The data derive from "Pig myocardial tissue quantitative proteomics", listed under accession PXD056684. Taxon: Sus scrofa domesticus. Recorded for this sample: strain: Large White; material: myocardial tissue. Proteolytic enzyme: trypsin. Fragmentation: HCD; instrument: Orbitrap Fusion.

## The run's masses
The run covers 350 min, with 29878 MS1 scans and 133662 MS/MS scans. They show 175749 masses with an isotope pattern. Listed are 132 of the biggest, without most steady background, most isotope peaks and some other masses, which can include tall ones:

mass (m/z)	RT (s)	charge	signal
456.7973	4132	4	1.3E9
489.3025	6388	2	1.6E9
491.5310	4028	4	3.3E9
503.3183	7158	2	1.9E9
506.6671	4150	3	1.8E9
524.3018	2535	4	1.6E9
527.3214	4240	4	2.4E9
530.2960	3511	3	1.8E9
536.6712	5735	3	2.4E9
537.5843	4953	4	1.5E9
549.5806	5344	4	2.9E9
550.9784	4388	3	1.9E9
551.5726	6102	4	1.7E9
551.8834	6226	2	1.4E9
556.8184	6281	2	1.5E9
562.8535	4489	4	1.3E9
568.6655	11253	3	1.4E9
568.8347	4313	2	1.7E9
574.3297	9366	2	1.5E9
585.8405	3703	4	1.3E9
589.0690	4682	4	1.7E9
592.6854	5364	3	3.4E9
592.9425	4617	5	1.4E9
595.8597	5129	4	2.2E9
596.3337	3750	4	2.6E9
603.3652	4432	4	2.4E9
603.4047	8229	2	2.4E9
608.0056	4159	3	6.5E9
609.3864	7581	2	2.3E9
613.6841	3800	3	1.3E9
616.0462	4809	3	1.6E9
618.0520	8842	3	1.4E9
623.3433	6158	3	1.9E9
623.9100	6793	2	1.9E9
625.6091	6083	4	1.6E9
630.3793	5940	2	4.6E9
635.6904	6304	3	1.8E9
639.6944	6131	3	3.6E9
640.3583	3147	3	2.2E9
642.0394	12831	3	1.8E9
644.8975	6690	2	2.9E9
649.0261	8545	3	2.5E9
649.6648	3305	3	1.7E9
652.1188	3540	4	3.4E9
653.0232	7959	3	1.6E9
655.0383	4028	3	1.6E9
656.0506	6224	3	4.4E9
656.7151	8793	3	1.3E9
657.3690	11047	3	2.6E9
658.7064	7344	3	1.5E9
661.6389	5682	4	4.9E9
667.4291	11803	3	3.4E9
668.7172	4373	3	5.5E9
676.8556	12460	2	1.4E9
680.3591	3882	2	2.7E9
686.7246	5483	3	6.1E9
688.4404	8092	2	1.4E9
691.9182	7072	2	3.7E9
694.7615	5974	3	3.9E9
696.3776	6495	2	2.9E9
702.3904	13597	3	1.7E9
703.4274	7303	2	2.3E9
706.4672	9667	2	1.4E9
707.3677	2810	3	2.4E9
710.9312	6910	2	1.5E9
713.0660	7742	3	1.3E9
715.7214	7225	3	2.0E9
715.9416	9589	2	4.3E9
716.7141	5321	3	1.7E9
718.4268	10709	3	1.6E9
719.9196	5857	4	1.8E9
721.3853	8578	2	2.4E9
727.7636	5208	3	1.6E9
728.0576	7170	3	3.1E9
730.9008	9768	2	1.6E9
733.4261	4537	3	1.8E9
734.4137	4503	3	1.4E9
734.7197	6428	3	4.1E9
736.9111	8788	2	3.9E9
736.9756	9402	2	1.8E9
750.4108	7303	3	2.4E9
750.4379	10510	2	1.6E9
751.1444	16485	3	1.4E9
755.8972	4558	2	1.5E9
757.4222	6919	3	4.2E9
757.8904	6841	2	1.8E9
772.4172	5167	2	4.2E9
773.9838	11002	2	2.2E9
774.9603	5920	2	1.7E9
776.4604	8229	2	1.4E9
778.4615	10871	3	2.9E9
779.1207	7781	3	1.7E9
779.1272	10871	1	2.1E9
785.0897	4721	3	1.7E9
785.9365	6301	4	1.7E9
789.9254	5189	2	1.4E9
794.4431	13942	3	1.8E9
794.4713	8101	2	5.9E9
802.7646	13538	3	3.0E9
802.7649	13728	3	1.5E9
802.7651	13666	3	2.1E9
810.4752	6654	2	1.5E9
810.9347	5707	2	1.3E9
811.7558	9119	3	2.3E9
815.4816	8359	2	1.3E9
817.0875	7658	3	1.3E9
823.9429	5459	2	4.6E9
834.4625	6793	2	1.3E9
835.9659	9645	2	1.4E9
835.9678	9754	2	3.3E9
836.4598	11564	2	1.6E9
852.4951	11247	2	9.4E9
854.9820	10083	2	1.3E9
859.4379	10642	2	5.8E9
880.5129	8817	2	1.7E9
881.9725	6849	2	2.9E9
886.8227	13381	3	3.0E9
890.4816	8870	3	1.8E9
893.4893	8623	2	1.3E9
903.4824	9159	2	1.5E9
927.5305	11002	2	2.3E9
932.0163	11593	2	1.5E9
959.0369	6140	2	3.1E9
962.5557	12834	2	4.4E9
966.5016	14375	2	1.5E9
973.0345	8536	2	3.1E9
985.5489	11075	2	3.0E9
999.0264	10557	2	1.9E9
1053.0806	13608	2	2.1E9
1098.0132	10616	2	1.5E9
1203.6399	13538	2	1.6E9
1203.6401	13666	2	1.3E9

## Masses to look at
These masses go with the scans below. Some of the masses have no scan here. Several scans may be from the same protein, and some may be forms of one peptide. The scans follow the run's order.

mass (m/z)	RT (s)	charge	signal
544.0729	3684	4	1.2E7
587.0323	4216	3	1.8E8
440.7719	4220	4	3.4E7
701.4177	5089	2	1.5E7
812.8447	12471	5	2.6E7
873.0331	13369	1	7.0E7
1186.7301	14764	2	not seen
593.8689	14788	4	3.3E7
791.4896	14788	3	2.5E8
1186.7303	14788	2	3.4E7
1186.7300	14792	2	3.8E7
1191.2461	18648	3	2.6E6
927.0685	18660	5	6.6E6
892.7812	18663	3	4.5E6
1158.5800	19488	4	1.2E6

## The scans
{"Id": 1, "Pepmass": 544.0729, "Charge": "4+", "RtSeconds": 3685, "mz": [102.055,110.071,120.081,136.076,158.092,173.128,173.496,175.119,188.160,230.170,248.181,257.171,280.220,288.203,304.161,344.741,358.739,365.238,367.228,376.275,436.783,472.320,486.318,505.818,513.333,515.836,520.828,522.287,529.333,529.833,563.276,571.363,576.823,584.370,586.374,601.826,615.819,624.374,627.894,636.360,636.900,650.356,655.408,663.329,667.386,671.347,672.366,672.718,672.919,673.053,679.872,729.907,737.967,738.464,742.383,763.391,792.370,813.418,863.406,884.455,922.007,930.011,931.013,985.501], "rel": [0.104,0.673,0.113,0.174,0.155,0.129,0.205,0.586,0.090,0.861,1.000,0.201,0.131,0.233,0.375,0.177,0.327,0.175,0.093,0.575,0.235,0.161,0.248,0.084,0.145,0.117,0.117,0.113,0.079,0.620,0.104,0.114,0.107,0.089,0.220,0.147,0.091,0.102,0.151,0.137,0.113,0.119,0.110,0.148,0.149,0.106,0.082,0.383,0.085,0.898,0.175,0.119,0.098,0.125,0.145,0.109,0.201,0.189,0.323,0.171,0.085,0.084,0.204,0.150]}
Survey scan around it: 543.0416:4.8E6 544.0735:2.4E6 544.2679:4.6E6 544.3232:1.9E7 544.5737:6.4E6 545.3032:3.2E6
First choice: [TMT6plex]-K[TMT6plex]EVGVSITAAAVREER [very strong, 99%]
Protein: Titin (A0A8D1CN76)
Interpreted peaks:
Imm-E: 102.055
y1-NH3: 158.092
y1: 175.119
whole tag: 230.170
y2: 304.161
b2++: 358.739
b4++: 436.783
b5++: 486.318
b6-H2O++: 520.828
b6++: 529.833
b7++: 586.374
y11++: 601.826
b8-H2O++: 627.894
b8++: 636.900
y5-NH3: 671.347
y13++: 679.872
y6-NH3: 742.383
y7-NH3: 813.418
y8-NH3: 884.455
y9-NH3: 985.501
Probably co-isolated: [TMT6plex]-GNFDEALAAHK[TMT6plex], 3+, precursor 544.30. Ions: y1 376.275, y2 513.333, y3 584.370, y4 655.408, b4 663.329, b5 792.370, b6 863.406

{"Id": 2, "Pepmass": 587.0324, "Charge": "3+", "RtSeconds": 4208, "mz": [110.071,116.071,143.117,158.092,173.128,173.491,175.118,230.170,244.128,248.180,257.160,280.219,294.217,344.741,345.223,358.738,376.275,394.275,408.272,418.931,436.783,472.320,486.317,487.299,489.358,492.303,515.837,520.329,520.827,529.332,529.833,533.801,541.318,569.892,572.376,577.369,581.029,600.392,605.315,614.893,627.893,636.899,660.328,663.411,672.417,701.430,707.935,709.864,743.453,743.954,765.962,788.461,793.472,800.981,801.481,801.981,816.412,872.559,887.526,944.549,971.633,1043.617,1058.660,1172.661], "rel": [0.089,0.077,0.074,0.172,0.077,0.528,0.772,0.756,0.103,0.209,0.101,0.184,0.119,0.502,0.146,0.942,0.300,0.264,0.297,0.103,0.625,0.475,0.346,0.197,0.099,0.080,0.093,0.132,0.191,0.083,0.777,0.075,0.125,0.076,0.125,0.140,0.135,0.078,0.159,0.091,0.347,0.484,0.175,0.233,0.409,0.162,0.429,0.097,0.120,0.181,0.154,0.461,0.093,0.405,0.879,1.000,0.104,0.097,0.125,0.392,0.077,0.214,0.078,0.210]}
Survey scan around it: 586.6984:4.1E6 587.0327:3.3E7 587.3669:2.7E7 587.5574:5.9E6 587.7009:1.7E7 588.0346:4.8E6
Against scan 1, this peptide measures about 414.19 Da lighter. The peaks in common include that scan's b2++, b4++, b5++, b6++, b8++ and y1.
First choice: [TMT6plex]-K[TMT6plex]EVGVSITAAAVR [very strong, 99%]
Protein: Titin (A0A8D1CN76)
Interpreted peaks:
y1-NH3: 158.092
y1: 175.118
whole tag: 230.170
internal-GVS: 244.128
y2-NH3: 257.160
b1++: 294.217
y3: 345.223
b2++: 358.738
b3++: 408.272
b4++: 436.783
b5++: 486.317
y5: 487.299
b6-H2O++: 520.827
b6++: 529.833
b7-H2O++: 577.369
precursor-H2O+++: 581.029
b8-H2O++: 627.893
b8++: 636.899
b9-H2O++: 663.411
b9++: 672.417
y7: 701.430
b10++: 707.935
b11++: 743.453
b11++ M+1: 743.954
y8: 788.461
b4: 872.559
y9: 887.526
y10: 944.549
b5: 971.633
y11: 1043.617
b6: 1058.660
y12: 1172.661

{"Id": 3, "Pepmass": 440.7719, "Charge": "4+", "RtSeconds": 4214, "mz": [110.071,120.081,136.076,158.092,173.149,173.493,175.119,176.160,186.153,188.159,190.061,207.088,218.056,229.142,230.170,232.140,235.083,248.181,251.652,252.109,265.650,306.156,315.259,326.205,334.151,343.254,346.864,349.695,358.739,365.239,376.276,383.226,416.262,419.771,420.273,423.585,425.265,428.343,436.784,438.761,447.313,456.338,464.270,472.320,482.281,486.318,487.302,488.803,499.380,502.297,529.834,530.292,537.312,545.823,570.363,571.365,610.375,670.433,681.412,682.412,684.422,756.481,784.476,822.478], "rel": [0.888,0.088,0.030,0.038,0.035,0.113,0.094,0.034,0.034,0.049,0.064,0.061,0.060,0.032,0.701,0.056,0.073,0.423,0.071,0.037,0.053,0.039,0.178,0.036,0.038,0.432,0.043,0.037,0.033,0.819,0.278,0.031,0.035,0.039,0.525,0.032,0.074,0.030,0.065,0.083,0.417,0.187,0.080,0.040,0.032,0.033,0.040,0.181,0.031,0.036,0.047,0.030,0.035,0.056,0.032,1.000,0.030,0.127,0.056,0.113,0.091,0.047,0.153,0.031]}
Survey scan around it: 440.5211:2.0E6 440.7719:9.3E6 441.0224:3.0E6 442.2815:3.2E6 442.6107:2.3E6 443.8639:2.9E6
First choice: [TMT6plex]-K[TMT6plex]EVGVSITAAAVR with an M+1 precursor [weak, 50%]; or [TMT6plex]-LLDSPSTTIRAK[TMT6plex] [very weak, 20%]
Another sequence also explains some of the peaks.
Protein: Titin (A0A8D1CN76), if the peptide is right
Interpreted peaks (top candidate):
y1-NH3: 158.092
y1: 175.119
whole tag: 230.170
b2++: 358.739
y4: 416.262
b4++: 436.784
y10-NH3++: 464.270
b5++: 486.318
y5: 487.302
b6++: 529.834
b12-NH3++: 784.476

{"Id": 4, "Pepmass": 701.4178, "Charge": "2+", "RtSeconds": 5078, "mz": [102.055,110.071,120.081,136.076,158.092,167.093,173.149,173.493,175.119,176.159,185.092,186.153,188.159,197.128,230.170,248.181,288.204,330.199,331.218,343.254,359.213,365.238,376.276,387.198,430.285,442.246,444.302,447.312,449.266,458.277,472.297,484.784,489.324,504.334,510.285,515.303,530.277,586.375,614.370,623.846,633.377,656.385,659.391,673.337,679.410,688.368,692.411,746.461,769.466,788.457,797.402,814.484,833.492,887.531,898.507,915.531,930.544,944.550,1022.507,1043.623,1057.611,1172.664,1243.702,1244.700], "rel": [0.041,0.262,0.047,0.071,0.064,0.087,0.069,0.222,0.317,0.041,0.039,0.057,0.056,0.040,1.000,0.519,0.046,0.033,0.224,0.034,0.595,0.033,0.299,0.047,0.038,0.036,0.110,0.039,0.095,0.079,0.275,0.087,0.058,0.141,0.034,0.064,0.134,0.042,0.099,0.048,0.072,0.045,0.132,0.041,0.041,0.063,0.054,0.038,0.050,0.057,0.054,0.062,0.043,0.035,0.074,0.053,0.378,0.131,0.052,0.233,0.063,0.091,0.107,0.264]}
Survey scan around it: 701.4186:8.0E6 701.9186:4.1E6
Compared with scan 2, this peptide measures about 357.25 Da lighter. Recurring here: scan 2's y1, y8, y9, y10 and y11. Shifted by that mass: that scan's b4 to 515.303 (b3 here), b5 to 614.370 (b4 here).
First choice: [TMT6plex]-EVGVSITAAAVR [strong, 95%]
Protein: Titin (A0A8D1CN76)
Interpreted peaks:
Imm-E: 102.055
y1-NH3: 158.092
y1: 175.119
whole tag: 230.170
a1: 331.218
b1: 359.213
a2: 430.285
b2: 458.277
b3: 515.303
a4: 586.375
b4: 614.370
precursor-H2O++: 692.411
y8: 788.457
b6: 814.484
y9: 887.531
b7: 915.531
y10: 944.550
y11: 1043.623
b9: 1057.611
Probably co-isolated: [TMT6plex]-ELPSLEQK[TMT6plex], 2+, precursor 701.42. Ions: y1 376.276, b2 472.297, y2 504.334, y3 633.377, b4 656.385, y4 746.461, b5 769.466, y5 833.492, b6 898.507, y6 930.544

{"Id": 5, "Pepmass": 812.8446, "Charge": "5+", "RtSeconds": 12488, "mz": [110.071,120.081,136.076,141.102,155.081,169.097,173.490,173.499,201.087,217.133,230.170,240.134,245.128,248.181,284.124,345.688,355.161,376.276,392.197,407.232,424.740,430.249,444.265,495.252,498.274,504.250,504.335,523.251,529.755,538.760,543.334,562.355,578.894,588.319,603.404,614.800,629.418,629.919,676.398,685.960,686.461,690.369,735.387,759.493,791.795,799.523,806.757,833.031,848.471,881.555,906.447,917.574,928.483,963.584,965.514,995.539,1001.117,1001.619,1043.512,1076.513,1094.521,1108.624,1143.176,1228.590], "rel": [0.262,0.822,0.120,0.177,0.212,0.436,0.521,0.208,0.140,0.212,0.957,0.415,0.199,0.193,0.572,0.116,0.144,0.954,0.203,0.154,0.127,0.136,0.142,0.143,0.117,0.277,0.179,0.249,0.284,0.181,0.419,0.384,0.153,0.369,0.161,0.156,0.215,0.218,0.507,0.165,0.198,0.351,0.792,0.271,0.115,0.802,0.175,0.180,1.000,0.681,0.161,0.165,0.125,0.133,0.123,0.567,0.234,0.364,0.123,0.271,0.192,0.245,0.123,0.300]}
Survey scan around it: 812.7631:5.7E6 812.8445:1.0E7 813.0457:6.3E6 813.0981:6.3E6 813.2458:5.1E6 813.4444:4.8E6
First choice: [TMT6plex]-DVVM[Oxidation]TDTSIAEEPAAPGEPAAPFFITK[TMT6plex]PVVQK[TMT6plex] with an M+1 precursor [very strong, 99%]
Protein: Titin (A0A8D1CN76)
Interpreted peaks:
Imm-F: 120.081
whole tag: 230.170
internal-PAA: 240.134
internal-PGE: 284.124
internal-APGE: 355.161
y1: 376.276
internal-PFF: 392.197
b2: 444.265
y2: 504.335
internal-PAAPGE: 523.251
b3: 543.334
y6++: 578.894
y3: 603.404
y7++: 629.418
y7++ M+1: 629.919
y8++: 685.960
y8++ M+1: 686.461
b4: 690.369
y9++: 759.493
y5: 799.523
y10++: 833.031
y11++: 881.555
b6: 906.447
internal-PFFITK[TMT6plex]: 963.584
y14++: 1001.117
y14++ M+1: 1001.619
b8-H2O: 1076.513
b8: 1094.521

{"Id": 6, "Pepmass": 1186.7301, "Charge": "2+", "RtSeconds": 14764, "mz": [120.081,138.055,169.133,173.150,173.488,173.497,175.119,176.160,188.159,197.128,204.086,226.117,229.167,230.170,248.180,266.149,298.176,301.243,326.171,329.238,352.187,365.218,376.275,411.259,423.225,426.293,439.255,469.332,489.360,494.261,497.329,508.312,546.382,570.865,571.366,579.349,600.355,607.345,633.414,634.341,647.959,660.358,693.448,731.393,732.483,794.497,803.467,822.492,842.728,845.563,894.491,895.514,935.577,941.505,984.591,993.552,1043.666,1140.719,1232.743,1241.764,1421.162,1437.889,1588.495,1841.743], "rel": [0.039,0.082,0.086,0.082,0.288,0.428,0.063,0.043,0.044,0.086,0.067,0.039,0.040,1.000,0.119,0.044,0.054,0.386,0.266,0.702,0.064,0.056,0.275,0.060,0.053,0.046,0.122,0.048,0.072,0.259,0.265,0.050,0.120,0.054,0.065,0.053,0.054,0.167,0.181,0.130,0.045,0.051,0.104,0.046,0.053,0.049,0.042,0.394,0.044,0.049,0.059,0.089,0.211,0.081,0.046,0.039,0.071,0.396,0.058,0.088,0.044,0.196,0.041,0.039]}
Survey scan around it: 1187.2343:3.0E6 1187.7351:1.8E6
First choice: [TMT6plex]-VPAPVEIPVTPPTLVSGLK[TMT6plex] [very strong, 99%]
Protein: Titin (A0A8D1CN76)
Interpreted peaks:
internal-PV-CO: 169.133
internal-PV: 197.128
whole tag: 230.170
internal-PAP: 266.149
internal-PVT: 298.176
a1: 301.243
internal-PVE: 326.171
b1: 329.238
internal-PAPV: 365.218
y1: 376.275
internal-IPVT: 411.259
b2: 426.293
internal-PVEI: 439.255
a3: 469.332
y2: 489.360
internal-PAPVE: 494.261
b3: 497.329
internal-PPTLV: 508.312
y3: 546.382
y9++: 570.865
y9++ M+1: 571.366
internal-PAPVEI: 607.345
y4: 633.414
b5: 693.448
y5: 732.483
a6: 794.497
b6: 822.492
y6: 845.563
b7: 935.577
y8: 1043.666
y9: 1140.719
b10: 1232.743
y10: 1241.764
y12: 1437.889

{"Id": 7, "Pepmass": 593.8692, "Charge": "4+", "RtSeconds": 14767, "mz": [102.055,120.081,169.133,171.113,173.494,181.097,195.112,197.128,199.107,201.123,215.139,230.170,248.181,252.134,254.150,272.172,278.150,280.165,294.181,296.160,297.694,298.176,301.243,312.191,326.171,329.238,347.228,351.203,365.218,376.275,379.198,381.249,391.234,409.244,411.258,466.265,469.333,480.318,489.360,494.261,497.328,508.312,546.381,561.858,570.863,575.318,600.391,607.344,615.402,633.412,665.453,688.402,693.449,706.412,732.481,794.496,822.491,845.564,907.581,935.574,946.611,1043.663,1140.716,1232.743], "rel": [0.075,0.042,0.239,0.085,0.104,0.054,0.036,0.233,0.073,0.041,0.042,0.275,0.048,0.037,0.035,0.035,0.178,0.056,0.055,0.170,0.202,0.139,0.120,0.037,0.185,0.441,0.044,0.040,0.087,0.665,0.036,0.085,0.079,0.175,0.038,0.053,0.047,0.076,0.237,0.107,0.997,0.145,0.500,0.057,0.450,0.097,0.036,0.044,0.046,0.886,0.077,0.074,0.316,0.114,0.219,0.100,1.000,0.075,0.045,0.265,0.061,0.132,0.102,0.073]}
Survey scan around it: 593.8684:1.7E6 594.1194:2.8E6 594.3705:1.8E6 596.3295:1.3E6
The same neutral mass as scan 6, in a different charge state and at about the same time. Recurring here: scan 6's y2, y3, y4, y5, y6, y8, y9 and y9++.
First choice: [TMT6plex]-VPAPVEIPVTPPTLVSGLK[TMT6plex] [very strong, 99%]
Protein: Titin (A0A8D1CN76)
Interpreted peaks:
Imm-E: 102.055
internal-PV-CO: 169.133
internal-GL: 171.113
internal-TP-H2O: 181.097
internal-PP: 195.112
internal-PV: 197.128
internal-TP: 199.107
internal-VT: 201.123
internal-TL: 215.139
whole tag: 230.170
internal-TPP-H2O: 278.150
internal-PVT-H2O: 280.165
internal-PTL-H2O: 294.181
internal-TPP: 296.160
internal-PVT: 298.176
a1: 301.243
internal-PTL: 312.191
internal-PVE: 326.171
b1: 329.238
internal-PAPV: 365.218
y1: 376.275
internal-PPTL: 409.244
internal-IPVT: 411.258
a3: 469.333
y2: 489.360
internal-PAPVE: 494.261
b3: 497.328
internal-PPTLV: 508.312
y3: 546.381
y9-H2O++: 561.858
y9++: 570.863
internal-PAPVEI: 607.344
y4-H2O: 615.402
y4: 633.412
a5: 665.453
b5: 693.449
y5: 732.481
a6: 794.496
b6: 822.491
y6: 845.564
a7: 907.581
b7: 935.574
y7: 946.611
y8: 1043.663
y9: 1140.716
b10: 1232.743

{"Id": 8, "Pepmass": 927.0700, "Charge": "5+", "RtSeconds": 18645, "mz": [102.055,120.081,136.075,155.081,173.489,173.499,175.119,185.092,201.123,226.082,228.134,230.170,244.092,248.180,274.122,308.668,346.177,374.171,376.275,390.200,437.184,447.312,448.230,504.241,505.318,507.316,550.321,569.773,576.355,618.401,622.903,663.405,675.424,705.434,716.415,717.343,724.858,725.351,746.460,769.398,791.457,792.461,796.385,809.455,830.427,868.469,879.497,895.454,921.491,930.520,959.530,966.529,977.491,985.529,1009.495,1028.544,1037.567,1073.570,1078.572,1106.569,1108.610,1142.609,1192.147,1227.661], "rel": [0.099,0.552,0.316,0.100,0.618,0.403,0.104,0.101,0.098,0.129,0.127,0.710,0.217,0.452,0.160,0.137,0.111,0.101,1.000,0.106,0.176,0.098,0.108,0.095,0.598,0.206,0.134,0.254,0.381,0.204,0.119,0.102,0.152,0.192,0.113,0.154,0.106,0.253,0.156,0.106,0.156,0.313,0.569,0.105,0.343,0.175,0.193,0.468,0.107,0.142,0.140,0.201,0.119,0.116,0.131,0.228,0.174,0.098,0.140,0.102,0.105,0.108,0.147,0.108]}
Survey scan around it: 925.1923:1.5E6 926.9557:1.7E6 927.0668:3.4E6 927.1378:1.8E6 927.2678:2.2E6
First choice: [TMT6plex]-FTC[Carbamidomethyl]SAVNEAGTVSTSC[Carbamidomethyl]YLAVQVSEEFEK[TMT6plex]ETTAVAEK[TMT6plex] with an M+1 precursor [strong, 85%]
Protein: Titin (A0A8D1CN76)
Interpreted peaks:
Imm-E: 102.055
Imm-F: 120.081
Imm-Y: 136.075
whole tag: 230.170
y1: 376.275
internal-C[Carbamidomethyl]YL: 437.184
y2: 505.318
y3: 576.355
y4: 675.424
b4: 725.351
y5: 746.460
b5: 796.385
b6: 895.454
b7: 1009.495
y14++: 1028.544

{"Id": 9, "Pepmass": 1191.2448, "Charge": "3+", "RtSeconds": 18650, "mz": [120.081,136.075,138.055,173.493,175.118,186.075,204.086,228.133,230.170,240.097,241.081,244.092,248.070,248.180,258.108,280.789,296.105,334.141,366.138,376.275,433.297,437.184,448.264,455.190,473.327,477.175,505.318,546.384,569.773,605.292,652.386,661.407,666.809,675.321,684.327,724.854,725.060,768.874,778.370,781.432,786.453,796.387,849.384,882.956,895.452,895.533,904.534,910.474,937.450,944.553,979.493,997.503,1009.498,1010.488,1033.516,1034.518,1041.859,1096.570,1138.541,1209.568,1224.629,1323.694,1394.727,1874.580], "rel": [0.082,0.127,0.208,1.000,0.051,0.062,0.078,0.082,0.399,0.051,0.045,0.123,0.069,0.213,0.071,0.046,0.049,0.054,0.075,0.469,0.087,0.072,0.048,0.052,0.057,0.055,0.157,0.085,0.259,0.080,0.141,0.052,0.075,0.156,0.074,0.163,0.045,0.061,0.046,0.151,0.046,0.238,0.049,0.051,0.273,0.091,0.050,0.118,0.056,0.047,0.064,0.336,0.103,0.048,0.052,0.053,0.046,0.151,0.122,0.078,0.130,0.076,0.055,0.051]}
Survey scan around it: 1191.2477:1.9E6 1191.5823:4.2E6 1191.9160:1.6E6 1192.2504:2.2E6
First choice: [TMT6plex]-FTC[Carbamidomethyl]SAVNEAGTVSTSC[Carbamidomethyl]YLAVQVSEEFEK[TMT6plex] [very strong, 99%]
Protein: Titin (A0A8D1CN76)
Interpreted peaks:
Imm-F: 120.081
Imm-Y: 136.075
whole tag: 230.170
internal-EAG-H2O: 240.097
internal-EAG: 258.108
y1: 376.275
internal-C[Carbamidomethyl]YL: 437.184
y2: 505.318
y3: 652.386
b5-H2O: 778.370
y4: 781.432
b5: 796.387
b6: 895.452
y5: 910.474
y6-H2O: 979.493
y6: 997.503
b7: 1009.498
y7: 1096.570
b8: 1138.541
b9: 1209.568
y8: 1224.629
y9: 1323.694
y10: 1394.727

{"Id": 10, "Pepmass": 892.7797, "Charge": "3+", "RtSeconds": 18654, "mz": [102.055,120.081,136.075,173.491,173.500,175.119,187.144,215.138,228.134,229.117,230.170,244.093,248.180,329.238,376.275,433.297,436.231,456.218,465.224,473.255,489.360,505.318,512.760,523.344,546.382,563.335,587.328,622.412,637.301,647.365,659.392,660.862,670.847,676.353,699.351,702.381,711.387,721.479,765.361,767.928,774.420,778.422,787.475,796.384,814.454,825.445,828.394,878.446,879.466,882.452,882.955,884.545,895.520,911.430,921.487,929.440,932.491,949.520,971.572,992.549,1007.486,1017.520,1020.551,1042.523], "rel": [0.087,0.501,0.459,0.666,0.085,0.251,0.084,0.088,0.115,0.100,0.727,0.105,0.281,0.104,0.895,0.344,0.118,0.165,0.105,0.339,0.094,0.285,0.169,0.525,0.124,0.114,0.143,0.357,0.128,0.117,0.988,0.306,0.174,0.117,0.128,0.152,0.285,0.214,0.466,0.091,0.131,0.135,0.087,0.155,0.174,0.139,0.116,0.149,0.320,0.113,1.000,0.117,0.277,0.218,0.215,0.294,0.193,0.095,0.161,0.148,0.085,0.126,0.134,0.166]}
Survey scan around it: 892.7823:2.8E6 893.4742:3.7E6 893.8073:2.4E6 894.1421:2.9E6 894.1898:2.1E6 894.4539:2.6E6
First choice: [TMT6plex]-EDYQIESSIDFQITFQSGIAR [strong, 90%]
Protein: Titin (A0A8D1CN76)
Interpreted peaks:
Imm-E: 102.055
Imm-F: 120.081
Imm-Y: 136.075
y1: 175.119
whole tag: 230.170
b3: 637.301
b4: 765.361
y7: 778.422
b5: 878.446
y8: 879.466
y9: 992.549
b6: 1007.486

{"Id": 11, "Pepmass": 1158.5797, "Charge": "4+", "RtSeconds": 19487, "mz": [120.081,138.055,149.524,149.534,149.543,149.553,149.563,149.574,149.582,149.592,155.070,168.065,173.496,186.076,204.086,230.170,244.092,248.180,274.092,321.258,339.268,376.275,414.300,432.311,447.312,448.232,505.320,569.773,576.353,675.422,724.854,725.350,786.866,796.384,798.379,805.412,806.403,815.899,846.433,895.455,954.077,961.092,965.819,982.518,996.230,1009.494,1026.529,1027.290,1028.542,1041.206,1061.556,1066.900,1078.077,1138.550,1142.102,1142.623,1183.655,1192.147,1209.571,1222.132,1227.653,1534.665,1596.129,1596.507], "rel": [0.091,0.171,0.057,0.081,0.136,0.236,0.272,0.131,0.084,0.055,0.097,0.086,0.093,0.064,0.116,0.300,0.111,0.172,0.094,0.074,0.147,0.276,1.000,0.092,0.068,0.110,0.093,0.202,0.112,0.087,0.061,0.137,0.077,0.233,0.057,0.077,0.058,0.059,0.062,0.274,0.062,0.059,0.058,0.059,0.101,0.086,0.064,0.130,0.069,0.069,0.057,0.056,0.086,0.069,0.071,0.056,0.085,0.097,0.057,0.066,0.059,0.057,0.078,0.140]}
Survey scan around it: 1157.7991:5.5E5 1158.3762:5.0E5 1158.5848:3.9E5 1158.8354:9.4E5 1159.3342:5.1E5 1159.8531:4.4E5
Relative to scan 9, this peptide measures about 1059.58 Da heavier. The peaks in common include scan 9's b5, b6, b7, b8, b9, y1 and y2.
First choice: [TMT6plex]-FTC[Carbamidomethyl]SAVNEAGTVSTSC[Carbamidomethyl]YLAVQ[Deamidated]VSEEFEK[TMT6plex]ETTAVAEK[TMT6plex] [weak, 50%]; or [TMT6plex]-FTC[Carbamidomethyl]SAVNEAGTVSTSC[Carbamidomethyl]YLAVQVSEEFEK[TMT6plex]ETTAVAEK[TMT6plex] with an M+1 precursor [very weak, 35%]
Either deamidation, or the instrument picked a heavier isotope.
Protein: Titin (A0A8D1CN76)
Interpreted peaks (top candidate):
Imm-F: 120.081
whole tag: 230.170
y1: 376.275
y2: 505.320
y3: 576.353
y4: 675.422
b4: 725.350
b5: 796.384
b6: 895.455
b7: 1009.494
y14++: 1028.542
y15++: 1078.077
b8: 1138.550
y17++: 1192.147
b9: 1209.571
y18++: 1227.653

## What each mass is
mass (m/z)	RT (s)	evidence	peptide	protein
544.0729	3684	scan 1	[TMT6plex]-K[TMT6plex]EVGVSITAAAVREER	Titin (A0A8D1CN76)
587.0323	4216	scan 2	[TMT6plex]-K[TMT6plex]EVGVSITAAAVR	Titin (A0A8D1CN76)
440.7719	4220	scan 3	[TMT6plex]-K[TMT6plex]EVGVSITAAAVR with an M+1 precursor (only a guess)	Titin (A0A8D1CN76), if the peptide is right
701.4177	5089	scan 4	[TMT6plex]-EVGVSITAAAVR	Titin (A0A8D1CN76)
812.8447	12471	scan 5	[TMT6plex]-DVVM[Oxidation]TDTSIAEEPAAPGEPAAPFFITK[TMT6plex]PVVQK[TMT6plex] with an M+1 precursor	Titin (A0A8D1CN76)
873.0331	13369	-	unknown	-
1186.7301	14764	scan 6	[TMT6plex]-VPAPVEIPVTPPTLVSGLK[TMT6plex]	Titin (A0A8D1CN76)
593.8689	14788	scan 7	[TMT6plex]-VPAPVEIPVTPPTLVSGLK[TMT6plex]	Titin (A0A8D1CN76)
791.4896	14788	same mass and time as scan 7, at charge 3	[TMT6plex]-VPAPVEIPVTPPTLVSGLK[TMT6plex]	Titin (A0A8D1CN76)
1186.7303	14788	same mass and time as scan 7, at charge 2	[TMT6plex]-VPAPVEIPVTPPTLVSGLK[TMT6plex]	Titin (A0A8D1CN76)
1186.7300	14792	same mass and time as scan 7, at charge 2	[TMT6plex]-VPAPVEIPVTPPTLVSGLK[TMT6plex]	Titin (A0A8D1CN76)
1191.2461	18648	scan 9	[TMT6plex]-FTC[Carbamidomethyl]SAVNEAGTVSTSC[Carbamidomethyl]YLAVQVSEEFEK[TMT6plex]	Titin (A0A8D1CN76)
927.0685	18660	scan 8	[TMT6plex]-FTC[Carbamidomethyl]SAVNEAGTVSTSC[Carbamidomethyl]YLAVQVSEEFEK[TMT6plex]ETTAVAEK[TMT6plex] with an M+1 precursor	Titin (A0A8D1CN76)
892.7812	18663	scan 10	[TMT6plex]-EDYQIESSIDFQITFQSGIAR	Titin (A0A8D1CN76)
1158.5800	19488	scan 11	[TMT6plex]-FTC[Carbamidomethyl]SAVNEAGTVSTSC[Carbamidomethyl]YLAVQ[Deamidated]VSEEFEK[TMT6plex]ETTAVAEK[TMT6plex] (uncertain)	Titin (A0A8D1CN76)

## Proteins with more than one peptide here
- Scans 1, 2, 4, 5, 6, 7, 8, 9, 10 and 11: 8 peptides of Titin (A0A8D1CN76). These scans cover residues 844-859, 876-894, 923-943, 957-992 and 1005-1036 of its 27023 residues. Scan 3 may belong here too.